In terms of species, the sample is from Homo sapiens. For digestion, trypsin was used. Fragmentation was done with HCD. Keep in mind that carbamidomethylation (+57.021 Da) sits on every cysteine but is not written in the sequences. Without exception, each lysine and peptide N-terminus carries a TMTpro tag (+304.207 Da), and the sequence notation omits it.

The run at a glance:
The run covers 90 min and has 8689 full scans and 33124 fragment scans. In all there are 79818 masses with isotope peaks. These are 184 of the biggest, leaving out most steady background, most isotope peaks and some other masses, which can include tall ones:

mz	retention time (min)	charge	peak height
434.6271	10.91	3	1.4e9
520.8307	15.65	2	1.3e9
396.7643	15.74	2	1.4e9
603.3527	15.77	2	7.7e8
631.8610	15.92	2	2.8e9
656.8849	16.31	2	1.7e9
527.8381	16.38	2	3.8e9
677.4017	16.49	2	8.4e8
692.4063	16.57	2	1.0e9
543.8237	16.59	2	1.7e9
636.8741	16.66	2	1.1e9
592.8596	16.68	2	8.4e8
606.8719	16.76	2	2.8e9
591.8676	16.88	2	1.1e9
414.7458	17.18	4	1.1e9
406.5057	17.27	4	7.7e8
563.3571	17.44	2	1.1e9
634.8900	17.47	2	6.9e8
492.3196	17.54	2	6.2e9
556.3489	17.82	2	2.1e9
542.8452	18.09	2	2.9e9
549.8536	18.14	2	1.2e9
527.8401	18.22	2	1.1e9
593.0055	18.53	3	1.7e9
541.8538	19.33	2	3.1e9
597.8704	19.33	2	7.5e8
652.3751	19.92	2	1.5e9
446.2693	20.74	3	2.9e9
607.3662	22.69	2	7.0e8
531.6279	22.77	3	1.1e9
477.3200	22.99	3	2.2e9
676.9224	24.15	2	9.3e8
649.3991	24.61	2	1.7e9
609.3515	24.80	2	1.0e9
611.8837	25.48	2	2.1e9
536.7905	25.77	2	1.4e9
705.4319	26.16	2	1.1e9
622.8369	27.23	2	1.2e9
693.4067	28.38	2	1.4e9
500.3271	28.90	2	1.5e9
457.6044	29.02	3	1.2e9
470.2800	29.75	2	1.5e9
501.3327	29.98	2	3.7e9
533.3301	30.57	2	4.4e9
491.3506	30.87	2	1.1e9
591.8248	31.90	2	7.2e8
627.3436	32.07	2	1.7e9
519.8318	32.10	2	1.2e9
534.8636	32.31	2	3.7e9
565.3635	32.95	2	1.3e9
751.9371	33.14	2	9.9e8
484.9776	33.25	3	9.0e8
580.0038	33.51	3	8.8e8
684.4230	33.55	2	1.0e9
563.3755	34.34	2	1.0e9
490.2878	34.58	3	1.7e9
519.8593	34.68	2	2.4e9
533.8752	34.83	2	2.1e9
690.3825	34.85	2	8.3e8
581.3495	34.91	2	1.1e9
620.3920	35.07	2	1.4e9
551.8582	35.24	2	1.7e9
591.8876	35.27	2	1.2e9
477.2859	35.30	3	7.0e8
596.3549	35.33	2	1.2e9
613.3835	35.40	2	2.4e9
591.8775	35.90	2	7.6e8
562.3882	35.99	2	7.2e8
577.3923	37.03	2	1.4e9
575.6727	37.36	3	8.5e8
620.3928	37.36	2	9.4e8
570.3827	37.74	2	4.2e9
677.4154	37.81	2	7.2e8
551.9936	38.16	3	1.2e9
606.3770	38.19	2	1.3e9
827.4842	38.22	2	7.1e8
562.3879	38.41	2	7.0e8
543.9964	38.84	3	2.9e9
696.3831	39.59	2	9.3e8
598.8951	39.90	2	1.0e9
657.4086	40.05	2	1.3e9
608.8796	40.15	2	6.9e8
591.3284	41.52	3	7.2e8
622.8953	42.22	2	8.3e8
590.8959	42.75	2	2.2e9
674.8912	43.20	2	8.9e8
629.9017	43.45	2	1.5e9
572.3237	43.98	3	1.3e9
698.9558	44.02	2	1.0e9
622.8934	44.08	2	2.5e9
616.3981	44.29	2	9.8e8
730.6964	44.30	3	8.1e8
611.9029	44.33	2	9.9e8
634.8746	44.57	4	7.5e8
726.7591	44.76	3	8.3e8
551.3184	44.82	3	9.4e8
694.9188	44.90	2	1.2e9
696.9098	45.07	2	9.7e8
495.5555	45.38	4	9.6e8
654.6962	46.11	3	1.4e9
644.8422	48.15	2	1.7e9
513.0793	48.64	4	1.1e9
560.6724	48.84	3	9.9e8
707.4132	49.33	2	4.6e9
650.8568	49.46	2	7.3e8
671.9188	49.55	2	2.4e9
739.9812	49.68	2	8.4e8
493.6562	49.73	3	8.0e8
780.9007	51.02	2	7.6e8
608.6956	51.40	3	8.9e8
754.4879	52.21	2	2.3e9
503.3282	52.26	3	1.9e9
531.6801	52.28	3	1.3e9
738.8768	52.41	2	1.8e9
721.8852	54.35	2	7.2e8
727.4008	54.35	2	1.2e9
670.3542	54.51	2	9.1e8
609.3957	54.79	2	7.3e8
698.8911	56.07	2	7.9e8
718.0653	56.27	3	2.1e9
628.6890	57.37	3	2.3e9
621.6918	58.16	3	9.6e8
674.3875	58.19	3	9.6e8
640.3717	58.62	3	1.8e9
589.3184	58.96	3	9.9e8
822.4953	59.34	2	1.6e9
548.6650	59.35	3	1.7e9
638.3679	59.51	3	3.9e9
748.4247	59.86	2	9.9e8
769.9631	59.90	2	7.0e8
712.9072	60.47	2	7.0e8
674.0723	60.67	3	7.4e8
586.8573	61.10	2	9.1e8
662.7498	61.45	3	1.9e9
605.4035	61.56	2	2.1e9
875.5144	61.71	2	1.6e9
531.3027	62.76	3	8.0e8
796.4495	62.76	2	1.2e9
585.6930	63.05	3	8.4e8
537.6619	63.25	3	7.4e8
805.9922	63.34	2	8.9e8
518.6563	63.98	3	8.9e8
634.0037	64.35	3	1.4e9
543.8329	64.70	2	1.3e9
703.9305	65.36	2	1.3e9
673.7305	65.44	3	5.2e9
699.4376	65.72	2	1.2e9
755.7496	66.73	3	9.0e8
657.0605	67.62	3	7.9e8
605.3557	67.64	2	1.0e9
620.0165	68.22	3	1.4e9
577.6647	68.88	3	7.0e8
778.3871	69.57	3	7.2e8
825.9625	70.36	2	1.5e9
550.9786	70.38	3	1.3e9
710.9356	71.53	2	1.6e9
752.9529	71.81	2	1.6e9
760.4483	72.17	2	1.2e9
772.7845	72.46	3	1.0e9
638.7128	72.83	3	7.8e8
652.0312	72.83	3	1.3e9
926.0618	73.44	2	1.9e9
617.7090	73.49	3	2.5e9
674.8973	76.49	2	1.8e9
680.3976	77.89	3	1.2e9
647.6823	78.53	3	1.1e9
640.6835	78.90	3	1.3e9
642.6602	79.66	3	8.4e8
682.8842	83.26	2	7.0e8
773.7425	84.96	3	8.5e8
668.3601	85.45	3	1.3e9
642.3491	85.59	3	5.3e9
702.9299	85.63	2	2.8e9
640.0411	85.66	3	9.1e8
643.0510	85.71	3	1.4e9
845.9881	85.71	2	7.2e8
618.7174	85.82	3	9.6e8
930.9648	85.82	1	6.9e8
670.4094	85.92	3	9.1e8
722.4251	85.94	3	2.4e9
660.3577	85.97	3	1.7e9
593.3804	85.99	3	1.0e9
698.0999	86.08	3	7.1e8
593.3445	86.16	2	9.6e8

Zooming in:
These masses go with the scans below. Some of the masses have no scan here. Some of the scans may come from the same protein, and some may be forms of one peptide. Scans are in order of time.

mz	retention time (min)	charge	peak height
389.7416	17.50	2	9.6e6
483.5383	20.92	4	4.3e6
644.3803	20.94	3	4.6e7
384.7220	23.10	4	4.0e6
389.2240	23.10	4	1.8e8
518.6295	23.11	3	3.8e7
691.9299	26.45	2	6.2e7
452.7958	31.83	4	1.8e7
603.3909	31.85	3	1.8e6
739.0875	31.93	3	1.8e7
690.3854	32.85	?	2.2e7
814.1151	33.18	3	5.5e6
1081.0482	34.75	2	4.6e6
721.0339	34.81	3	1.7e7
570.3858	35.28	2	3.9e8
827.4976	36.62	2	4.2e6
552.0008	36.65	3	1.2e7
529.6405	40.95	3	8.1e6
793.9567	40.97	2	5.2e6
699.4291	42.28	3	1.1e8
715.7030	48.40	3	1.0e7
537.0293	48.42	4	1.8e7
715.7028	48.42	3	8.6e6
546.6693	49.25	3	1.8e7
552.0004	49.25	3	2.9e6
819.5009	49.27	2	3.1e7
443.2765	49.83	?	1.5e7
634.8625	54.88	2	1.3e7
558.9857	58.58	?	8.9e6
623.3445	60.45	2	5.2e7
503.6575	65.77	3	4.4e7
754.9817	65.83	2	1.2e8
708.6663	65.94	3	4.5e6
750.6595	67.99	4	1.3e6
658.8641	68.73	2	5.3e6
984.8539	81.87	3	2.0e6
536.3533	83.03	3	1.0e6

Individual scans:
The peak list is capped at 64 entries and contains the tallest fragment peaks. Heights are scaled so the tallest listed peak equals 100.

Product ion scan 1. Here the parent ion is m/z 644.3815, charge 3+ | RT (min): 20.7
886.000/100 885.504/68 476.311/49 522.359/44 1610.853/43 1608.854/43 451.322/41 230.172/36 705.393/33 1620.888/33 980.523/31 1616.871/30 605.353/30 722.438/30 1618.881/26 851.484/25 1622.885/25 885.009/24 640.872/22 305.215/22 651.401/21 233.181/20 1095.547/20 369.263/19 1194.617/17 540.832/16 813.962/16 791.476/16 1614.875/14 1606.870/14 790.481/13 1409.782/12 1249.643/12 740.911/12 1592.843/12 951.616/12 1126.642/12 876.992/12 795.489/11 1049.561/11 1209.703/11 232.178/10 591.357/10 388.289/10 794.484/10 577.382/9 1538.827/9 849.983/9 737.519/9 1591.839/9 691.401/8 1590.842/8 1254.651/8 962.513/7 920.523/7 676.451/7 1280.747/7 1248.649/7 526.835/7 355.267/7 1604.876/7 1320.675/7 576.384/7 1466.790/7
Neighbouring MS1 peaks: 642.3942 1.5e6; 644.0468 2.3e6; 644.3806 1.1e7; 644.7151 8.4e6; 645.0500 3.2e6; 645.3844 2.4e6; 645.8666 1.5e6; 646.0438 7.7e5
Likeliest peptide: KVDEEAEAK
Conf.: high
Lower-ranked matches: none found
Ion assignments:
ion	m/z
y1	451.322
y2	522.359
y3	651.401
y4	722.438
y5	851.484
y6	980.523
y7	1095.547
y8	1194.617
b1	737.519
b1 2+	369.263
b3	951.616
b3 2+	476.311
b4 2+	540.832
b5	1209.703
b5 2+	605.353
b6	1280.747
b6 2+	640.872
b7	1409.782
b7 2+	705.393
b8 2+	740.911
y6-H2O	962.513
tag ion	305.215

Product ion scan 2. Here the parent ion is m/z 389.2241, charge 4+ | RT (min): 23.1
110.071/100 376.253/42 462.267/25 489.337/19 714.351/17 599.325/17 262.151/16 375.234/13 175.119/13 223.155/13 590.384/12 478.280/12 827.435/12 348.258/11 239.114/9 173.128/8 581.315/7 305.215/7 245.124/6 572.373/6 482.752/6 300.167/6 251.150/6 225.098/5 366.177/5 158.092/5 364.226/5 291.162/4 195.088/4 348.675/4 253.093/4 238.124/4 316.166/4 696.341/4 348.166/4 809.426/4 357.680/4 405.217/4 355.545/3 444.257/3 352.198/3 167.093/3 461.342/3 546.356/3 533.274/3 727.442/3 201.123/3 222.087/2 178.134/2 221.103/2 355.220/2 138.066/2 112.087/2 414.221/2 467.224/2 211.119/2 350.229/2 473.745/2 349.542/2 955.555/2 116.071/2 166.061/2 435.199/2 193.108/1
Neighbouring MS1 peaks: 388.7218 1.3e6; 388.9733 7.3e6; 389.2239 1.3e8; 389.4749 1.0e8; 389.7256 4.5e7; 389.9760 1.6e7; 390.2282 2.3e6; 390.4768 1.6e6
Likeliest peptide: ALTHIDHSLSR
Conf.: high
Lower-ranked matches: none found
Ion assignments:
ion	m/z
y1	175.119
y2	262.151
y3	375.234
y4	462.267
y5	599.325
y5 2+	300.167
y6	714.351
y6 2+	357.680
y7	827.435
y7 2+	414.221
y8 2+	482.752
y9 2+	533.274
b1	376.253
b2	489.337
b3	590.384
b4	727.442
b4 2+	364.226
b6	955.555
b6 2+	478.280
y1-NH3	158.092
y2-NH3	245.124
y4-H2O	444.257
y5-H2O	581.315
y5-H2O 2+	291.162
y6-H2O	696.341
y6-H2O 2+	348.675
y7-H2O	809.426
y7-H2O 2+	405.217
y8-H2O 2+	473.745
b3-H2O	572.373
b4-H2O 2+	355.220
a1	348.258
a2	461.342
int SL-CO	173.128
int SL	201.123
int TH-CO	211.119
int TH-H2O	221.103
int HI-CO	223.155
int HS	225.098
int TH	239.114
int HI	251.150
int DH	253.093
int LTH	352.198
int HID	366.177
int THID	467.224
imm(H)	110.071
imm(R-NH3)	112.087
tag ion	305.215

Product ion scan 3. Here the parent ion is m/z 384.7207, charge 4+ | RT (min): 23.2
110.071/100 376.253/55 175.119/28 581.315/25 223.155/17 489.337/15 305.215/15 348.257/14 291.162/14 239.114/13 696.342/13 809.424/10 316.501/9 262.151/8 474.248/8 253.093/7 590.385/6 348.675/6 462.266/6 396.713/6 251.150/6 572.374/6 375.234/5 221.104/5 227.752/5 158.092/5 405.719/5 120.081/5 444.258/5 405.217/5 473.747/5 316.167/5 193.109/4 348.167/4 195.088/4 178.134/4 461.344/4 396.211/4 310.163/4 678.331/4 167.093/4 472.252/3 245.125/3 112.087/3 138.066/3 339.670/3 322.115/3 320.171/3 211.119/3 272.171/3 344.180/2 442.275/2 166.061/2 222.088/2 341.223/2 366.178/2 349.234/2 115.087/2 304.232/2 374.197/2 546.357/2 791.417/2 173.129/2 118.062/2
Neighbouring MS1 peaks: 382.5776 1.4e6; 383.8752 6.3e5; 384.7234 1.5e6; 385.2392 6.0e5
Relative to scan 2, this peptide measures about 18.01 Da lighter. Recurring here: that scan's b1, b2, b3, y1, y2 and y3. Moved by the same mass, divided by the ion's charge: that scan's y4 to 444.258, y5 to 581.315, y5 2+ to 291.162, y6 to 696.342, y6 2+ to 348.675.
Likeliest peptide: ALTHIDHS(-h2o)LSR
Conf.: medium
Lower-ranked matches: none found
Ion assignments:
ion	m/z
y1	175.119
y2	262.151
y3	375.234
y4	444.258
y5	581.315
y5 2+	291.162
y6	696.342
y6 2+	348.675
y7	809.424
y7 2+	405.217
y8 2+	473.747
y8 3+	316.167
b1	376.253
b2	489.337
b3	590.385
y1-NH3	158.092
y2-NH3	245.125
y6-H2O	678.331
y6-H2O 2+	339.670
y7-H2O	791.417
y7-H2O 2+	396.211
b3-H2O	572.374
a1	348.257
a2	461.344
int TH-CO	211.119
int TH-H2O	221.104
int HI-CO	223.155
int TH	239.114
int HI	251.150
int DH	253.093
int HS(-h2o)L	320.171
int DHS(-h2o)	322.115
int HID	366.178
imm(H)	110.071
imm(R-NH3)	112.087
tag ion	305.215
y7 2+ isotope	405.719

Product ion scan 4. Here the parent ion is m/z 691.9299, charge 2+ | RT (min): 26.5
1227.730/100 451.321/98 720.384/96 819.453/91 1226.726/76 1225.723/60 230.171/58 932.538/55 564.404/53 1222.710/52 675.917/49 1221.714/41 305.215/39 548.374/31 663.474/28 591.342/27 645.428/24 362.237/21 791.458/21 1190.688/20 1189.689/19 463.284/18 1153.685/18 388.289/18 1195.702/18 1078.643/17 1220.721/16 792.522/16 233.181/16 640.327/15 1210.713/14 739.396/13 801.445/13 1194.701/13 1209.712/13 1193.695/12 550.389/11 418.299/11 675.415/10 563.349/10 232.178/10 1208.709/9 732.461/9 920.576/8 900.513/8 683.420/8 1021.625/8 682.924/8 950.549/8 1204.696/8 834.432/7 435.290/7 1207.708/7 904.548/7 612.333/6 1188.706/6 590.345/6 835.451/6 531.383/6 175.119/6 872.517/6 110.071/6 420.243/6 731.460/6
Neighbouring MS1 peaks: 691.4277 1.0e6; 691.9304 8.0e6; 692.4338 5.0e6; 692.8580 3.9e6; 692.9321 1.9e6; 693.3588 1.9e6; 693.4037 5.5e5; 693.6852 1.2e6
Likeliest peptide: GTQEVLK
Conf.: high
Lower-ranked matches: none found
Ion assignments:
ion	m/z
y1	451.321
y2	564.404
y3	663.474
y4	792.522
y5	920.576
y6	1021.625
b1	362.237
b2	463.284
b3	591.342
b4	720.384
b5	819.453
b6	932.538
b5-H2O	801.445
a2	435.290
a3	563.349
a5	791.458
a6	904.548
parent-H2O 2+	682.924
parent-NH3 2+	683.420
tag ion	305.215

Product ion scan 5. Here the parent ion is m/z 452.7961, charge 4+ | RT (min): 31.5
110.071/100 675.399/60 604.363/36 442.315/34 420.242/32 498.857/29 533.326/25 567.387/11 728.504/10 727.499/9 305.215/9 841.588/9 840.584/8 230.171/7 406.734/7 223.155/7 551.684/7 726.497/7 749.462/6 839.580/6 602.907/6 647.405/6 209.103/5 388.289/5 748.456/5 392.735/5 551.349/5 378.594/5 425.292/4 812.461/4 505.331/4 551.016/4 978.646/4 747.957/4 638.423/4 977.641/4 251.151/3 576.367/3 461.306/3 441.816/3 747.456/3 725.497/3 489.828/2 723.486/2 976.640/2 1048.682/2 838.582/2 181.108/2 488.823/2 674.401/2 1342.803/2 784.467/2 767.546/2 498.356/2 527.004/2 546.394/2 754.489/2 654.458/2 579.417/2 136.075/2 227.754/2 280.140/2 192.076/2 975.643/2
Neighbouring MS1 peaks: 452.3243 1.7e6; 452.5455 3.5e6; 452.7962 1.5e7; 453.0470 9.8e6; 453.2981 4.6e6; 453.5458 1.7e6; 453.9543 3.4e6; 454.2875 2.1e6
Likeliest peptide: DIAAHIKK
Conf.: high
Lower-ranked matches: none found
Ion assignments:
ion	m/z
y2 2+	442.315
y3 2+	498.857
y4 2+	567.387
y4 3+	378.594
y5 2+	602.907
y6 2+	638.423
b1	420.242
b2	533.326
b3	604.363
b4	675.399
b5	812.461
b5 2+	406.734
a2	505.331
a3	576.367
a4	647.405
a5	784.467
int AH-CO	181.108
int AH	209.103
int HI-CO	223.155
int HI	251.151
int AAH	280.140
int IK	546.394
int AHIK	754.489
imm(H)	110.071
tag ion	305.215

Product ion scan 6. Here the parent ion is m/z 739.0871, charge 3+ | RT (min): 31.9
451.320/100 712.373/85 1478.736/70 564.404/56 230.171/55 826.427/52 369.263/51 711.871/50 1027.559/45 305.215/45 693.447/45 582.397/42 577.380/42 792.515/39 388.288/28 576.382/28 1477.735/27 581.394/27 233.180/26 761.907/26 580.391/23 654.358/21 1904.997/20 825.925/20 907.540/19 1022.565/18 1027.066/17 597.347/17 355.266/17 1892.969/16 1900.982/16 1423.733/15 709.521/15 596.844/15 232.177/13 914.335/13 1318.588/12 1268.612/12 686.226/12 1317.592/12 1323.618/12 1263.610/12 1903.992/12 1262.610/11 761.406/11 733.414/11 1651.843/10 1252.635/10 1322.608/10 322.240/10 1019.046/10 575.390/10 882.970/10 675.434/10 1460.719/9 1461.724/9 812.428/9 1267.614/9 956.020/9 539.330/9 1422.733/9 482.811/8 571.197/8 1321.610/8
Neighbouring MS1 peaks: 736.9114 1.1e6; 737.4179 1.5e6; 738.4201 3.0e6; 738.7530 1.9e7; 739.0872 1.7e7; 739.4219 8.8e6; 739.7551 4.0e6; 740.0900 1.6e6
Likeliest peptide: KPENDDDVEIK at M+1
Conf.: high
Lower-ranked matches: none found
Ion assignments:
ion	m/z
y1	451.320
y2	564.404
y3	693.447
y4	792.515
y5	907.540
y6	1022.565
y10	1477.735
b1 2+	369.263
b4 2+	539.330
b5 2+	596.844
b6 2+	654.358
b7	1422.733
b7 2+	711.871
b8 2+	761.406
b9 2+	825.925
y3-H2O	675.434
y10-NH3	1460.719
a1	709.521
int PENDD	571.197
int PENDDD	686.226
tag ion	305.215
b5 2+ isotope	597.347
b7 2+ isotope	712.373
b8 2+ isotope	761.907
b9 2+ isotope	826.427
b7 isotope	1423.733
y10-NH3 isotope	1461.724
y10 isotope	1478.736

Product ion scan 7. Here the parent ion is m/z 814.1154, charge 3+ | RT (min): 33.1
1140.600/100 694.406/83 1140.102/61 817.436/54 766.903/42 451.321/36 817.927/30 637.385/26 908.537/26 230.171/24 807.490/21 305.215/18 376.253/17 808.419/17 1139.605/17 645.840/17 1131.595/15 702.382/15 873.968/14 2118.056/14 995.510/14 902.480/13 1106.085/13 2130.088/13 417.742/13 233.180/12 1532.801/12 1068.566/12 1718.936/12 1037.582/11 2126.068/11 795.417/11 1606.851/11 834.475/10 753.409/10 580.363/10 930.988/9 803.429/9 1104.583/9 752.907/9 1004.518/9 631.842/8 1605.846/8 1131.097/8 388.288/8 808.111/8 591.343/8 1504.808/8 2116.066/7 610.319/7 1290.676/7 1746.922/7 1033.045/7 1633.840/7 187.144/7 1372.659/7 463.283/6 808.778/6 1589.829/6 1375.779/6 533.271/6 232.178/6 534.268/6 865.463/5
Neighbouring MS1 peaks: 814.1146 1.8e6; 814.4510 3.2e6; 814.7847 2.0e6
Likeliest peptide: ASQSRPNSSALETLGGEK
Conf.: high
Lower-ranked matches: none found
Ion assignments:
ion	m/z
y1	451.321
y2	580.363
y3	637.385
y4	694.406
y5	807.490
y6	908.537
y7	1037.582
y13	1606.851
y17 2+	1033.045
b1	376.253
b2	463.283
b3	591.343
b5	834.475
b5 2+	417.742
b9 2+	610.319
b10	1290.676
b10 2+	645.840
b11 2+	702.382
b12	1532.801
b12 2+	766.903
b13	1633.840
b14	1746.922
b14 2+	873.968
b15 2+	902.480
b16 2+	930.988
b17 2+	995.510
y13-NH3	1589.829
y13-NH3 2+	795.417
b13-H2O 2+	808.419
b14-NH3 2+	865.463
a12	1504.808
a13	1605.846
a14	1718.936
parent-H2O 3+	808.111
tag ion	305.215

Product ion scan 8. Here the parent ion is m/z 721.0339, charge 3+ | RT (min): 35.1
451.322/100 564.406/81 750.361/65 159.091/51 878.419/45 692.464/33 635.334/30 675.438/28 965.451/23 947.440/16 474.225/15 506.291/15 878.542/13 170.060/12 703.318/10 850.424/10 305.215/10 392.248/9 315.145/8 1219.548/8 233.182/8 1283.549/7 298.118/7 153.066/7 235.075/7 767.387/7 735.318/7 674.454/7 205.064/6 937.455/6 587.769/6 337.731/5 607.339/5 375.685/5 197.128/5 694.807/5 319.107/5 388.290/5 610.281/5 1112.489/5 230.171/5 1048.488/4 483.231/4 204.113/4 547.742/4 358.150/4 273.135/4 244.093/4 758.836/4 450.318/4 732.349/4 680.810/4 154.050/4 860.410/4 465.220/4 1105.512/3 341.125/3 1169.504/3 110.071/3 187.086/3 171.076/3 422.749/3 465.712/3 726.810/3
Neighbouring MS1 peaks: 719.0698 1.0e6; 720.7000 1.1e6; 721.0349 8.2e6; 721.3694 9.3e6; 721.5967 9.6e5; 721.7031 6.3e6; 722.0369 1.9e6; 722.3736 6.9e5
Likeliest peptide: SNEDQSM(ox)GNWQIK
Conf.: high
Lower-ranked matches: none found
Ion assignments:
ion	m/z
y1	451.322
y2	564.406
y3	692.464
y4	878.542
b1	392.248
b2	506.291
b3	635.334
b4	750.361
b5	878.419
b6	965.451
b7	1112.489
b8	1169.504
b9	1283.549
y3-H2O	674.454
y3-NH3	675.438
b4-H2O	732.349
b5-H2O	860.410
b6-H2O	947.440
b7-CH4SO	1048.488
b8-CH4SO	1105.512
b9-CH4SO	1219.548
a3	607.339
a5	850.424
a6	937.455
int M(ox)G	205.064
int SM(ox)	235.075
int NE	244.093
int WQ	315.145
int M(ox)GN	319.107
int GNW	358.150
imm(W)	159.091
tag ion	305.215

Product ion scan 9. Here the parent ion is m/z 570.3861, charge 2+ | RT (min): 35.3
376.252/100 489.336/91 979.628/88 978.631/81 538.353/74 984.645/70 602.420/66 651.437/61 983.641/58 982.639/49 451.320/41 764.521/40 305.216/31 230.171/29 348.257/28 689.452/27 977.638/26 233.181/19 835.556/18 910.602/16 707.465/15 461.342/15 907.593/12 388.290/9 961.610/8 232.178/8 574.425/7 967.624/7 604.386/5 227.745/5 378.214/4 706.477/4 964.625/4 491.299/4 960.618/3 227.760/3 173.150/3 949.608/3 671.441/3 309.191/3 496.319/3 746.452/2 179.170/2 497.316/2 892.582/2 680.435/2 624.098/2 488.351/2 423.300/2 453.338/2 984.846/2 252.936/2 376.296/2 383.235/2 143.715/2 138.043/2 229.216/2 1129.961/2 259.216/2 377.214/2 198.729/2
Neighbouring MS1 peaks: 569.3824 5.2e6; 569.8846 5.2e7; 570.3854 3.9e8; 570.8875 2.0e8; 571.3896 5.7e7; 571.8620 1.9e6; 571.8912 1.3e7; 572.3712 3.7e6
Likeliest peptide: unidentified

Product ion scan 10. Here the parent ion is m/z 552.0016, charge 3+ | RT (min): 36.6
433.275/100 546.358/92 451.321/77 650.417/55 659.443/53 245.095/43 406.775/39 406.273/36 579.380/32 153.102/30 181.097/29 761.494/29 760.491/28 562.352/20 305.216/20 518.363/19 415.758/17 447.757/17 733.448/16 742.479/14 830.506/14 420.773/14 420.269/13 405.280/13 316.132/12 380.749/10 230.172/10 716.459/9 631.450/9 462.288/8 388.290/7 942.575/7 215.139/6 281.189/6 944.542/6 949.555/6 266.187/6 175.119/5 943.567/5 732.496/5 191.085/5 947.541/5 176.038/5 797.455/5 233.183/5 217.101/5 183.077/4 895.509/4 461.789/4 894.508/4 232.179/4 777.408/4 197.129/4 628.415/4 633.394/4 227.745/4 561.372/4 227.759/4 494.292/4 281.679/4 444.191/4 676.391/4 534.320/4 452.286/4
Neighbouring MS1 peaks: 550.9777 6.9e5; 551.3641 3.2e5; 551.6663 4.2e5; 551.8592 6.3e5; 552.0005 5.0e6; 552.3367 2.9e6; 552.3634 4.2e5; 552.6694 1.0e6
Likeliest peptide: QILTPM(ox)AQK
Conf.: high
Lower-ranked matches: none found
Ion assignments:
ion	m/z
y1	451.321
y2	579.380
y3	650.417
y4	797.455
y5	894.508
y5 2+	447.757
b1	433.275
b2	546.358
b3	659.443
b4	760.491
y2-H2O	561.372
y2-NH3	562.352
y2-NH3 2+	281.679
y3-NH3	633.394
y5-CH4SO	830.506
y5-CH4SO 2+	415.758
b4-H2O	742.479
a1	405.280
a2	518.363
a3	631.450
a4	732.496
int LT-H2O	197.129
int LT	215.139
int PM(ox)-CO	217.101
int PM(ox)	245.095
int PM(ox)A	316.132
int PM(ox)AQ	444.191
tag ion	305.216
y5 isotope	895.509

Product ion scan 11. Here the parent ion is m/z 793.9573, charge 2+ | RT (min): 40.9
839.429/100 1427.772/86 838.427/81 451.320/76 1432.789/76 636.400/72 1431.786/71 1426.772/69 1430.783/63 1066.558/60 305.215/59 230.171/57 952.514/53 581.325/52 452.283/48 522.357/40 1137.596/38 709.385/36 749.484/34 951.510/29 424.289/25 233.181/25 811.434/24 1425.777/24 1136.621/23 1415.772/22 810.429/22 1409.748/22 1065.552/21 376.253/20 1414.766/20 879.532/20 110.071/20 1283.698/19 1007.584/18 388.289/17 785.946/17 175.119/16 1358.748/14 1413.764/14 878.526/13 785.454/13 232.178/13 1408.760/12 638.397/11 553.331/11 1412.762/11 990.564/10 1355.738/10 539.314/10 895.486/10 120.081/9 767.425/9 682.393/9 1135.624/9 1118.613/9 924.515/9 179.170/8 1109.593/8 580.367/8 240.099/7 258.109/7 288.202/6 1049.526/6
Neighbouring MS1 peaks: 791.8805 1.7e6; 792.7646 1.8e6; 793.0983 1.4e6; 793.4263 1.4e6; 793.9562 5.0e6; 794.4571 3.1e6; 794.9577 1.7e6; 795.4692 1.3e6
Likeliest peptide: FEQEINAK
Conf.: high
Lower-ranked matches: none found
Ion assignments:
ion	m/z
y1	451.320
y2	522.357
y3	636.400
y4	749.484
y5	878.526
y7	1135.624
b1	452.283
b2	581.325
b3	709.385
b4	838.427
b5	951.510
b6	1065.552
a1	424.289
a2	553.331
a4	810.429
imm(F)	120.081
tag ion	305.215

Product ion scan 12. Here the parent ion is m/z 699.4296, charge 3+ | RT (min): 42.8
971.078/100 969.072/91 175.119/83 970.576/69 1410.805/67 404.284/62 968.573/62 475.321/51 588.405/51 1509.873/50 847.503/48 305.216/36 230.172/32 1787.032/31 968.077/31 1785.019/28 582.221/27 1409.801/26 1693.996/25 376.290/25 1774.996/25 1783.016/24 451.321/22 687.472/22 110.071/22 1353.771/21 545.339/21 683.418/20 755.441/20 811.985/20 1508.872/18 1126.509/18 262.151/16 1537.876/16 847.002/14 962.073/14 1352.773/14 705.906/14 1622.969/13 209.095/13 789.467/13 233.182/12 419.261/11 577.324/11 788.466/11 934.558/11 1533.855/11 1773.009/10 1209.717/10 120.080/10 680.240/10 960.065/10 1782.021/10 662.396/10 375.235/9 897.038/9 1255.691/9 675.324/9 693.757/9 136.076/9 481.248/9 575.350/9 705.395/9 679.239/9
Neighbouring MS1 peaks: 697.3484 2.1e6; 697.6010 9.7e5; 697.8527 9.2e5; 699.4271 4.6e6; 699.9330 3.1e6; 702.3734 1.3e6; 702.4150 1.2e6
Likeliest peptide: VAIVGGSGSGKSTIVR
Conf.: fairly high
Lower-ranked matches: none found
Ion assignments:
ion	m/z
y1	175.119
y5	575.350
y11	1352.773
y12	1409.801
y12 2+	705.395
y13	1508.872
y15 2+	847.002
b1	404.284
b2	475.321
b3	588.405
b4	687.472
a1	376.290
parent-NH3 3+	693.757
tag ion	305.216
y11 isotope	1353.771

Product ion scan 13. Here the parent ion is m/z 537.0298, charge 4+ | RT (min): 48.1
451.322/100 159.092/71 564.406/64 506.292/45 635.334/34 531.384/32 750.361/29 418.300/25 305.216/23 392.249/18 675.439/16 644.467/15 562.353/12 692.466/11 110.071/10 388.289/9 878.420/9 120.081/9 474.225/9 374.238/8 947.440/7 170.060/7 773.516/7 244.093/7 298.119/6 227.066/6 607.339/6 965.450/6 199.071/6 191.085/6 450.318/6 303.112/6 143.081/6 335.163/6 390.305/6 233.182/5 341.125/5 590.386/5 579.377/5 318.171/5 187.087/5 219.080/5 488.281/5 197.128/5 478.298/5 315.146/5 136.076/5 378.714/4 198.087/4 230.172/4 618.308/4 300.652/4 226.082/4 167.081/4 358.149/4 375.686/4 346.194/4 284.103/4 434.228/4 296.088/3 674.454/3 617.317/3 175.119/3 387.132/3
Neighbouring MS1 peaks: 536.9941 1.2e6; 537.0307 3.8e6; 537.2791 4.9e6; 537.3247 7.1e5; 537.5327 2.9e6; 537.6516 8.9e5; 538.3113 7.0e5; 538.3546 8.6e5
Against scan 8, this peptide measures about 15.99 Da lighter. Recurring here: that scan's b2, b3, b4, b5, b6, y1, y2 and y3.
Likeliest peptide: SNEDQSMGNWQIK
Conf.: high
Lower-ranked matches: none found
Ion assignments:
ion	m/z
y1	451.322
y2	564.406
y3	692.466
b1	392.249
b2	506.292
b3	635.334
b4	750.361
b5	878.420
b6	965.450
y3-H2O	674.454
y3-NH3	675.439
b2-H2O	488.281
b3-NH3	618.308
b6-H2O	947.440
a2	478.298
a3	607.339
int SM-CO	191.085
int SM	219.080
int NE-H2O	226.082
int NE	244.093
int MGN	303.112
int WQ	315.146
imm(W)	159.092
tag ion	305.216

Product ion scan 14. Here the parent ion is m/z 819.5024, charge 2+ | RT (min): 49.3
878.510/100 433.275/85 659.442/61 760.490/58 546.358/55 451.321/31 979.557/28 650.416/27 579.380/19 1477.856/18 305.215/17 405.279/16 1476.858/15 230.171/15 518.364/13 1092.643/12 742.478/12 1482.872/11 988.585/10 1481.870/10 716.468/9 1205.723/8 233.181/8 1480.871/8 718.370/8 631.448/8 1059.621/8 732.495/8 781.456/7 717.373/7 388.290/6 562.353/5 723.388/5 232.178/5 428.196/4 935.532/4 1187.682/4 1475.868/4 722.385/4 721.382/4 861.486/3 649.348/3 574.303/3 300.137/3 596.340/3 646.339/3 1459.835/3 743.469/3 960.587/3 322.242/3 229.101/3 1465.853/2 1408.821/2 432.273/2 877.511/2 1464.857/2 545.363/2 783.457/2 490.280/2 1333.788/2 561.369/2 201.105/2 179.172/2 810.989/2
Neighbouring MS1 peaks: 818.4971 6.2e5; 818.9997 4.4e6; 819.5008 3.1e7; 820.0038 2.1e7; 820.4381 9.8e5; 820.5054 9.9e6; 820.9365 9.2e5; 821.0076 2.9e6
Compared with scan 10, the neutral mass is about 15.99 Da lighter. Recurring here: scan 10's b1, b2, b3, b4, y1, y2 and y3. Shifted by that mass: that scan's y4 to 781.456, y5 to 878.510.
Likeliest peptide: QILTPMAQK
Conf.: high
Lower-ranked matches: none found
Ion assignments:
ion	m/z
y1	451.321
y2	579.380
y3	650.416
y4	781.456
y5	878.510
y6	979.557
y6 2+	490.280
y7	1092.643
y8	1205.723
b1	433.275
b2	546.358
b3	659.442
b4	760.490
b6	988.585
b7	1059.621
b8	1187.682
y2-H2O	561.369
y2-NH3	562.353
y5-NH3	861.486
b4-H2O	742.478
b4-NH3	743.469
a1	405.279
a2	518.364
a3	631.448
a4	732.495
a6	960.587
parent-NH3 2+	810.989
int PM-CO	201.105
int PM	229.101
int PMA	300.137
int PMAQ	428.196
tag ion	305.215

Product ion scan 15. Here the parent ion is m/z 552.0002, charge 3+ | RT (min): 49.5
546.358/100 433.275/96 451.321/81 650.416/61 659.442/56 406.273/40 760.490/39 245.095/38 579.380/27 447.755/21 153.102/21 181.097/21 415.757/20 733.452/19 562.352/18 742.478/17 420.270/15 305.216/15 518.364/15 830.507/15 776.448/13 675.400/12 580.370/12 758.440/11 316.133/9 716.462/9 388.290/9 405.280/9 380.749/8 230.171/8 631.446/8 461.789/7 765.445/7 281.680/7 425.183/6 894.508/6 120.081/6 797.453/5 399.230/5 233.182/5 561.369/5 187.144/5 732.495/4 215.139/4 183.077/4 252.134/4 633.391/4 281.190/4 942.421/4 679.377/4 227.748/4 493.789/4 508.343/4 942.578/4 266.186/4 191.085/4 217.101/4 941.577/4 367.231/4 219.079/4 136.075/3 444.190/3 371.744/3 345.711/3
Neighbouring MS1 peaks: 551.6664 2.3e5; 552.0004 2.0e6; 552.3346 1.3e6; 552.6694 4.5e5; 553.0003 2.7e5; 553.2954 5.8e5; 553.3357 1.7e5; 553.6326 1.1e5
Same precursor as scan 10, but 13 min later. Shared peaks include that scan's b3, b4, y1, y2, y3, y4, y5 and y5 2+.
Likeliest peptide: QILTPM(ox)AQK
Conf.: high
Lower-ranked matches: none found
Ion assignments:
ion	m/z
y1	451.321
y2	579.380
y3	650.416
y4	797.453
y4 2+	399.230
y5	894.508
y5 2+	447.755
b1	433.275
b2	546.358
b3	659.442
b4	760.490
y2-H2O	561.369
y2-NH3	562.352
y2-NH3 2+	281.680
y3-NH3	633.391
y4-CH4SO	733.452
y4-CH4SO 2+	367.231
y5-CH4SO	830.507
y5-CH4SO 2+	415.757
b4-H2O	742.478
a1	405.280
a2	518.364
a3	631.446
a4	732.495
int LT-CO	187.144
int M(ox)A-CO	191.085
int LT	215.139
int PM(ox)-CO	217.101
int M(ox)A	219.079
int PM(ox)	245.095
int PM(ox)A	316.133
int PM(ox)AQ	444.190
tag ion	305.216

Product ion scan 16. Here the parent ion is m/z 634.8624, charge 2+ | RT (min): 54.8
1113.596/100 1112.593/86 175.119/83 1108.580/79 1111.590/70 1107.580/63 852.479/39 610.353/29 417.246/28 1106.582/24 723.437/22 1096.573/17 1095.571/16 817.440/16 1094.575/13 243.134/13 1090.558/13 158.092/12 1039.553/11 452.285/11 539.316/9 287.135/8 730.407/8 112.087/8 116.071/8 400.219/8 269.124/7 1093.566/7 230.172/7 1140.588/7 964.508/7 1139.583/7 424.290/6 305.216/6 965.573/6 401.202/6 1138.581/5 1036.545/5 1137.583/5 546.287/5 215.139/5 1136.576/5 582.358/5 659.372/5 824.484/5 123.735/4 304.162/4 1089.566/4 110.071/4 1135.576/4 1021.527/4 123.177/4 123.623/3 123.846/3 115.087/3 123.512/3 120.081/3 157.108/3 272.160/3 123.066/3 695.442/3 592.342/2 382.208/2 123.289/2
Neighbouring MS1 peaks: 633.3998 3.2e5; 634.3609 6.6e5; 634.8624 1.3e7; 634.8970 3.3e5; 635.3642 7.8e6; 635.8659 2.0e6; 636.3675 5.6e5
Likeliest peptide: FSALELER
Conf.: high
Lower-ranked matches: none found
Ion assignments:
ion	m/z
y1	175.119
y2	304.162
y3	417.246
y4	546.287
y5	659.372
y6	730.407
y7	817.440
b1	452.285
b2	539.316
b3	610.353
b4	723.437
b5	852.479
b6	965.573
y1-H2O	157.108
y1-NH3	158.092
y2-NH3	287.135
y3-NH3	400.219
b3-H2O	592.342
a1	424.290
a3	582.358
a4	695.442
a5	824.484
int SAL	272.160
int SALE	401.202
imm(R-NH3)	112.087
imm(F)	120.081
tag ion	305.216

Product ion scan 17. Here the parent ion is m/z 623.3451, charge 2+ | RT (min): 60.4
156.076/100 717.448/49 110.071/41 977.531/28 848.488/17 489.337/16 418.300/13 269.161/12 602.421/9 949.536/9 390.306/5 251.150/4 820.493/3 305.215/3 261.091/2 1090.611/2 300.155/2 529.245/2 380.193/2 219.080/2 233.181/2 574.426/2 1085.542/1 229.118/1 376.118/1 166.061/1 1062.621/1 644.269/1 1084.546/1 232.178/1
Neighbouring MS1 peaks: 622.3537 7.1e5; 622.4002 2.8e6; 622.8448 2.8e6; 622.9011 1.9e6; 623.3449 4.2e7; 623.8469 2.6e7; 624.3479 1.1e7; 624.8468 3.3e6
Likeliest peptide: LALDMEIH
Conf.: high
Lower-ranked matches: none found
Ion assignments:
ion	m/z
y1	156.076
y2	269.161
y4	529.245
y5	644.269
b1	418.300
b2	489.337
b3	602.421
b4	717.448
b5	848.488
b6	977.531
b7	1090.611
y2-H2O	251.150
y3-H2O	380.193
a1	390.306
a3	574.426
a5	820.493
a6	949.536
a7	1062.621
int LD	229.118
int ME	261.091
int ALD	300.155
int DME	376.118
imm(H)	110.071
tag ion	305.215

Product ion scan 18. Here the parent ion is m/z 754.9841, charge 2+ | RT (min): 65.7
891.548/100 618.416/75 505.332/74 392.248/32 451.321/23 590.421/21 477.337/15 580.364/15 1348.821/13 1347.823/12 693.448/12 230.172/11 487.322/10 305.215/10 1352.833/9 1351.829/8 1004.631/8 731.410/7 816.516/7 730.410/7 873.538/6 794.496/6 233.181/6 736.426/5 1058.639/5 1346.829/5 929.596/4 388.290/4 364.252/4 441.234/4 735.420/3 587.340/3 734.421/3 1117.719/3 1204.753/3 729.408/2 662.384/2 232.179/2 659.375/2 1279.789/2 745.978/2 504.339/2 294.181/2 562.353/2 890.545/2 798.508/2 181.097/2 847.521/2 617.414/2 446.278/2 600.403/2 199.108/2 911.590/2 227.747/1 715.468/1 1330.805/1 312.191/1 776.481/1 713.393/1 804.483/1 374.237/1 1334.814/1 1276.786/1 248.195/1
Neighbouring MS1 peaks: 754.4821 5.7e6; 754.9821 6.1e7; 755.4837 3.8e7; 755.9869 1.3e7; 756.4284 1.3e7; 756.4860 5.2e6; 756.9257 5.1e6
Likeliest peptide: SLIPTLEK
Conf.: fairly high
Lower-ranked matches: SLLPTLEK - very low
These differ only by I and L, which have the same mass.
Ion assignments under the best match:
ion	m/z
y1	451.321
y2	580.364
y3	693.448
y4	794.496
y5	891.548
y5 2+	446.278
y6	1004.631
y7	1117.719
b1	392.248
b2	505.332
b3	618.416
b4	715.468
b5	816.516
b6	929.596
b7	1058.639
y2-H2O	562.353
y4-H2O	776.481
y5-H2O	873.538
b2-H2O	487.322
b3-H2O	600.403
b5-H2O	798.508
b6-H2O	911.590
a1	364.252
a2	477.337
a3	590.421
parent-H2O 2+	745.978
int PT-H2O	181.097
int PT	199.108
int IPT-H2O	294.181
int IPT	312.191
int PTLE	441.234
tag ion	305.215

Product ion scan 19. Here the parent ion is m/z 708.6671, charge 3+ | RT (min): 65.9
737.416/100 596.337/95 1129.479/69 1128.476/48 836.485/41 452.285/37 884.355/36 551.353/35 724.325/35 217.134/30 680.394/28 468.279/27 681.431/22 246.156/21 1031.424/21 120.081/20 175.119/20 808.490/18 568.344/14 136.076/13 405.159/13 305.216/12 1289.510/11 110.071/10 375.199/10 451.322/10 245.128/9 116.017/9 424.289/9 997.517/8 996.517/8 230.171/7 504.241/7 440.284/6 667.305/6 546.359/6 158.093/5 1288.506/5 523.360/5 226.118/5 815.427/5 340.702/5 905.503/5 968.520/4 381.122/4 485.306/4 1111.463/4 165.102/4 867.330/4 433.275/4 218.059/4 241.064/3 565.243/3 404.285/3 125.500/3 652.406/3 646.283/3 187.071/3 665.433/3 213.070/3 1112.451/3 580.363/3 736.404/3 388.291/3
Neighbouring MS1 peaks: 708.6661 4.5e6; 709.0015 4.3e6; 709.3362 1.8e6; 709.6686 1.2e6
Likeliest peptide: FVEGVCPFCGYEEAR
Conf.: high
Lower-ranked matches: none found
Ion assignments:
ion	m/z
y1	175.119
y2	246.156
y3	375.199
y4	504.241
y5	667.305
y6	724.325
y7	884.355
y8	1031.424
y9	1128.476
y10	1288.506
b1	452.285
b2	551.353
b3	680.394
b4	737.416
b5	836.485
b6	996.517
y1-NH3	158.093
y7-NH3	867.330
a1	424.289
a2	523.360
a3	652.406
a5	808.490
a6	968.520
int EG	187.071
int PF-CO	217.134
int CG	218.059
int PF	245.128
int CGY	381.122
int CPF	405.159
imm(F)	120.081
imm(Y)	136.076
tag ion	305.216
b6 isotope	997.517

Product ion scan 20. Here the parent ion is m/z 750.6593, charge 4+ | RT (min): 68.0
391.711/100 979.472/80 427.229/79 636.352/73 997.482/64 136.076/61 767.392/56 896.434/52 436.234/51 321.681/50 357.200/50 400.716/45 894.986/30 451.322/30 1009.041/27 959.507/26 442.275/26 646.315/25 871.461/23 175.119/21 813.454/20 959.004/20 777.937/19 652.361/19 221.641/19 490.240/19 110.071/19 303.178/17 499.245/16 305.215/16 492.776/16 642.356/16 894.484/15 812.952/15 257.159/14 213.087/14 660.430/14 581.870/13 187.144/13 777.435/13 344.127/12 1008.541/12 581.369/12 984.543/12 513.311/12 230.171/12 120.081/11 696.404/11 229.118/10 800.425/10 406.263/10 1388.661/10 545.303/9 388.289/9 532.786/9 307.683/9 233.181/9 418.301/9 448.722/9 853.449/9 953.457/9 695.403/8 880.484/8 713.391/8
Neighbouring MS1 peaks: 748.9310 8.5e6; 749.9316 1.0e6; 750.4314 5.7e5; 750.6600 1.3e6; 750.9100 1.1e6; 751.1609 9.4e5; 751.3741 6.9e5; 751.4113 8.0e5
Likeliest peptide: HAEASAIVEYAYNDKAILEQR
Conf.: high
Lower-ranked matches: none found
Ion assignments:
ion	m/z
y1	175.119
y2	303.178
y4	545.303
y7 2+	581.369
y10 2+	777.435
y11 2+	812.952
y12 2+	894.484
y13 2+	959.004
y14 2+	1008.541
y20 3+	853.449
b1	442.275
b1 2+	221.641
b2	513.311
b2 2+	257.159
b3	642.356
b3 2+	321.681
b4	713.391
b4 2+	357.200
b5	800.425
b5 2+	400.716
b6	871.461
b6 2+	436.234
b7	984.543
b7 2+	492.776
b5-H2O 2+	391.711
b6-H2O 2+	427.229
int VE	229.118
imm(H)	110.071
imm(Y)	136.076
tag ion	305.215
y7 2+ isotope	581.870
y10 2+ isotope	777.937
y11 2+ isotope	813.454
y12 2+ isotope	894.986
y13 2+ isotope	959.507
y14 2+ isotope	1009.041

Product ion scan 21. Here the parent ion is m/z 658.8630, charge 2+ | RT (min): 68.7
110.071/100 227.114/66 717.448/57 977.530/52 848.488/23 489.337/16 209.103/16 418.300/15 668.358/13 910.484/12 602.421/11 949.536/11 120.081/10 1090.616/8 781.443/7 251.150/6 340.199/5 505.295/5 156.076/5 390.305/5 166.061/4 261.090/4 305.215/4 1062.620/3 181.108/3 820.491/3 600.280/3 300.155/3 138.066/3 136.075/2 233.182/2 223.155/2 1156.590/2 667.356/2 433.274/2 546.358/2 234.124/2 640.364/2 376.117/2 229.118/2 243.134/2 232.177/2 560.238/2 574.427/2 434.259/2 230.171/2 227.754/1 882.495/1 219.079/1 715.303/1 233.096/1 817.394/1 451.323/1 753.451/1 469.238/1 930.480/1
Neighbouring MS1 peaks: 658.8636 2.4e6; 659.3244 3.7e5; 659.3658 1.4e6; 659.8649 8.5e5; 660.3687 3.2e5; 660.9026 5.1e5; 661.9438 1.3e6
Against scan 17, this peptide measures about 71.04 Da heavier. Recurring here: scan 17's b1, b2, b3, b4, b5, b6 and b7. Shifted by that mass: that scan's y1 to 227.114 (y2 here), y2 to 340.199 (y3 here), y4 to 600.280 (y5 here), y5 to 715.303 (y6 here).
Likeliest peptide: LALDMEIHA
Conf.: high
Lower-ranked matches: none found
Ion assignments:
ion	m/z
y2	227.114
y3	340.199
y4	469.238
y5	600.280
y6	715.303
b1	418.300
b2	489.337
b3	602.421
b4	717.448
b5	848.488
b6	977.530
b7	1090.616
y2-H2O	209.103
a1	390.305
a3	574.427
a5	820.491
a6	949.536
a7	1062.620
int IH-CO	223.155
int LD	229.118
int ME-CO	233.096
int EI	243.134
int IH	251.150
int ME	261.090
int ALD	300.155
int DME	376.117
imm(H)	110.071
tag ion	305.215

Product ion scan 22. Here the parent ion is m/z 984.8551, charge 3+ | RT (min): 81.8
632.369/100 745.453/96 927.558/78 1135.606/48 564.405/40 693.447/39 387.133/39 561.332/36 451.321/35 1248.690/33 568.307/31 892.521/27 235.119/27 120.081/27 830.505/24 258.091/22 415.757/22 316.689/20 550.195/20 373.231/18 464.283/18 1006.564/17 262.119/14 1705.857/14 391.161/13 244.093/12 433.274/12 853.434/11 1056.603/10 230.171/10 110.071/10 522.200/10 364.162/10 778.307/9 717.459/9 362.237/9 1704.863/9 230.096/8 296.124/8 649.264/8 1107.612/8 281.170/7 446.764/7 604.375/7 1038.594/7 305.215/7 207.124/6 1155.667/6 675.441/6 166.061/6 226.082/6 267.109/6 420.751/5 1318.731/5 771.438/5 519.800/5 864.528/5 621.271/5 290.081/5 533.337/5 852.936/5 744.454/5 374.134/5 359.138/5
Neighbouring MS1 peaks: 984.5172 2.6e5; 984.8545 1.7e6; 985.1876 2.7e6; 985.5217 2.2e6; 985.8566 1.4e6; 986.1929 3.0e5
Likeliest peptide: GAQAIFNELPCEYVEPHELK
Conf.: high
Lower-ranked matches: none found
Ion assignments:
ion	m/z
y1	451.321
y2	564.405
y3	693.447
y4	830.505
y4 2+	415.757
y5	927.558
y5 2+	464.283
y6	1056.603
y7	1155.667
y8	1318.731
y11	1704.863
y11 2+	852.936
b1	362.237
b2	433.274
b3	561.332
b4	632.369
b5	745.453
b6	892.521
b7	1006.564
b8	1135.606
b9	1248.690
y3-H2O	675.441
y6-H2O	1038.594
y6-H2O 2+	519.800
a3	533.337
a4	604.375
a5	717.459
a6	864.528
a8	1107.612
int PH-CO	207.124
int NE-H2O	226.082
int PC-CO	230.096
int PH	235.119
int NE	244.093
int PC	258.091
int FN	262.119
int HE	267.109
int CE	290.081
int EPH	364.162
int PCE	387.133
int FNE	391.161
int PCEY	550.195
int PCEYV	649.264
int PCEYVE	778.307
imm(H)	110.071
imm(F)	120.081
tag ion	305.215
y11 isotope	1705.857

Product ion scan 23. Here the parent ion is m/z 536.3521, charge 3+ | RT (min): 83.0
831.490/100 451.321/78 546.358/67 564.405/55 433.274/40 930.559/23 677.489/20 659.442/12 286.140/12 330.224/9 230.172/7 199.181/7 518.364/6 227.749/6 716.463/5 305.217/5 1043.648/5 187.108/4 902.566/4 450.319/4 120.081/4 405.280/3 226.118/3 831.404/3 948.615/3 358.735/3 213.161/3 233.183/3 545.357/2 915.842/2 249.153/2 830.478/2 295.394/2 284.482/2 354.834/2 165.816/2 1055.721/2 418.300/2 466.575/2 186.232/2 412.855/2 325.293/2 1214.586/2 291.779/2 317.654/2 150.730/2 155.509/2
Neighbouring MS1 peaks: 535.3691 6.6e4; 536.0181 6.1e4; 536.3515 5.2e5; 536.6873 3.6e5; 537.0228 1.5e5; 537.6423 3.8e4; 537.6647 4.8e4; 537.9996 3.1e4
Likeliest peptide: QILGDVLLK
Conf.: high
Lower-ranked matches: none found
Ion assignments:
ion	m/z
y1	451.321
y2	564.405
y3	677.489
y6	948.615
b1	433.274
b2	546.358
b3	659.442
b4	716.463
b5	831.490
b6	930.559
b7	1043.648
a1	405.280
a2	518.364
a6	902.566
int VL	213.161
int LGD	286.140
tag ion	305.217

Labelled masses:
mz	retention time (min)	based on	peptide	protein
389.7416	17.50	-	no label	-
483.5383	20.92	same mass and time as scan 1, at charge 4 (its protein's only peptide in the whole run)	KVDEEAEAK	TSR1 (rests on one peptide)
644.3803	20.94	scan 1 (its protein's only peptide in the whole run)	KVDEEAEAK	TSR1 (rests on one peptide)
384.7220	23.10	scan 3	ALTHIDHS(-h2o)LSR (uncertain)	MARS1, if the peptide is right
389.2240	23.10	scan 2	ALTHIDHSLSR	MARS1
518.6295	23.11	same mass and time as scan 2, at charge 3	ALTHIDHSLSR	MARS1
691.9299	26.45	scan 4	GTQEVLK	LRRC40
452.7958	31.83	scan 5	DIAAHIKK	DYNLL1
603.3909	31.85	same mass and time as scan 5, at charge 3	DIAAHIKK	DYNLL1
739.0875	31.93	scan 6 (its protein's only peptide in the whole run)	KPENDDDVEIK at M+1	SLC39A6 (rests on one peptide)
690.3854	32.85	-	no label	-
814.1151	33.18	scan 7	ASQSRPNSSALETLGGEK	STK10
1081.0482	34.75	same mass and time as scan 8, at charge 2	SNEDQSM(ox)GNWQIK	LMNA
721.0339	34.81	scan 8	SNEDQSM(ox)GNWQIK	LMNA
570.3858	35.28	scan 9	no label	-
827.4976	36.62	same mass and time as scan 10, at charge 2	QILTPM(ox)AQK	PUM3
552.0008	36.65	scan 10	QILTPM(ox)AQK	PUM3
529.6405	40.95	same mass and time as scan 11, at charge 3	FEQEINAK	STK10
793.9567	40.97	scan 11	FEQEINAK	STK10
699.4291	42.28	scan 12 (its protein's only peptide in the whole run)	VAIVGGSGSGKSTIVR	ABCB7 (rests on one peptide)
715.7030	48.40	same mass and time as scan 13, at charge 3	SNEDQSMGNWQIK	LMNA
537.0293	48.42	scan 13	SNEDQSMGNWQIK	LMNA
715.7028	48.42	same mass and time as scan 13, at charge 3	SNEDQSMGNWQIK	LMNA
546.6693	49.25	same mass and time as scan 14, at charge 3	QILTPMAQK	PUM3
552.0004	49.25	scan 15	QILTPM(ox)AQK	PUM3
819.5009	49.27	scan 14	QILTPMAQK	PUM3
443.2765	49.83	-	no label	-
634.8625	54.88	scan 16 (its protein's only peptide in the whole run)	FSALELER	CHPF2 (rests on one peptide)
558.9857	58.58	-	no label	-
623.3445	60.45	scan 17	LALDMEIH	LMNA
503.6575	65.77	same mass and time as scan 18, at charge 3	SLIPTLEK	PUM3 (or a close relative)
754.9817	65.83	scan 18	SLIPTLEK	PUM3 (or a close relative)
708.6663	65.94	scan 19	FVEGVCPFCGYEEAR	MARS1
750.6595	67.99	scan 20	HAEASAIVEYAYNDKAILEQR	PUM3
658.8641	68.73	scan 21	LALDMEIHA	LMNA
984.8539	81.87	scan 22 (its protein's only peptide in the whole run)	GAQAIFNELPCEYVEPHELK	AASS (rests on one peptide)
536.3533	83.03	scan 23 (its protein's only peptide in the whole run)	QILGDVLLK	NPHP1 (rests on one peptide)

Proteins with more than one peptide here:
- Scans 2 and 19: 2 peptides of Methionine--tRNA ligase, cytoplasmic (MARS1, P56192). These scans cover residues 120-130 and 400-414 of its 900 residues. Scan 3 may belong here too.
- Scans 7 and 11: 2 peptides of Serine/threonine-protein kinase 10 (STK10, O94804). These scans cover residues 447-464 and 598-605 of its 968 residues.
- Scans 8, 13, 17 and 21: 3 peptides of Prelamin-A/C (LMNA, P02545). These scans cover residues 367-375 and 458-470 of its 664 residues.
- Scans 10, 14, 15, 18 and 20: 3 peptides of Pumilio homolog 3 (PUM3, Q15397). These scans cover residues 248-268, 311-319 and 624-631 of its 648 residues. 1 of the peptides could also come from a close relative.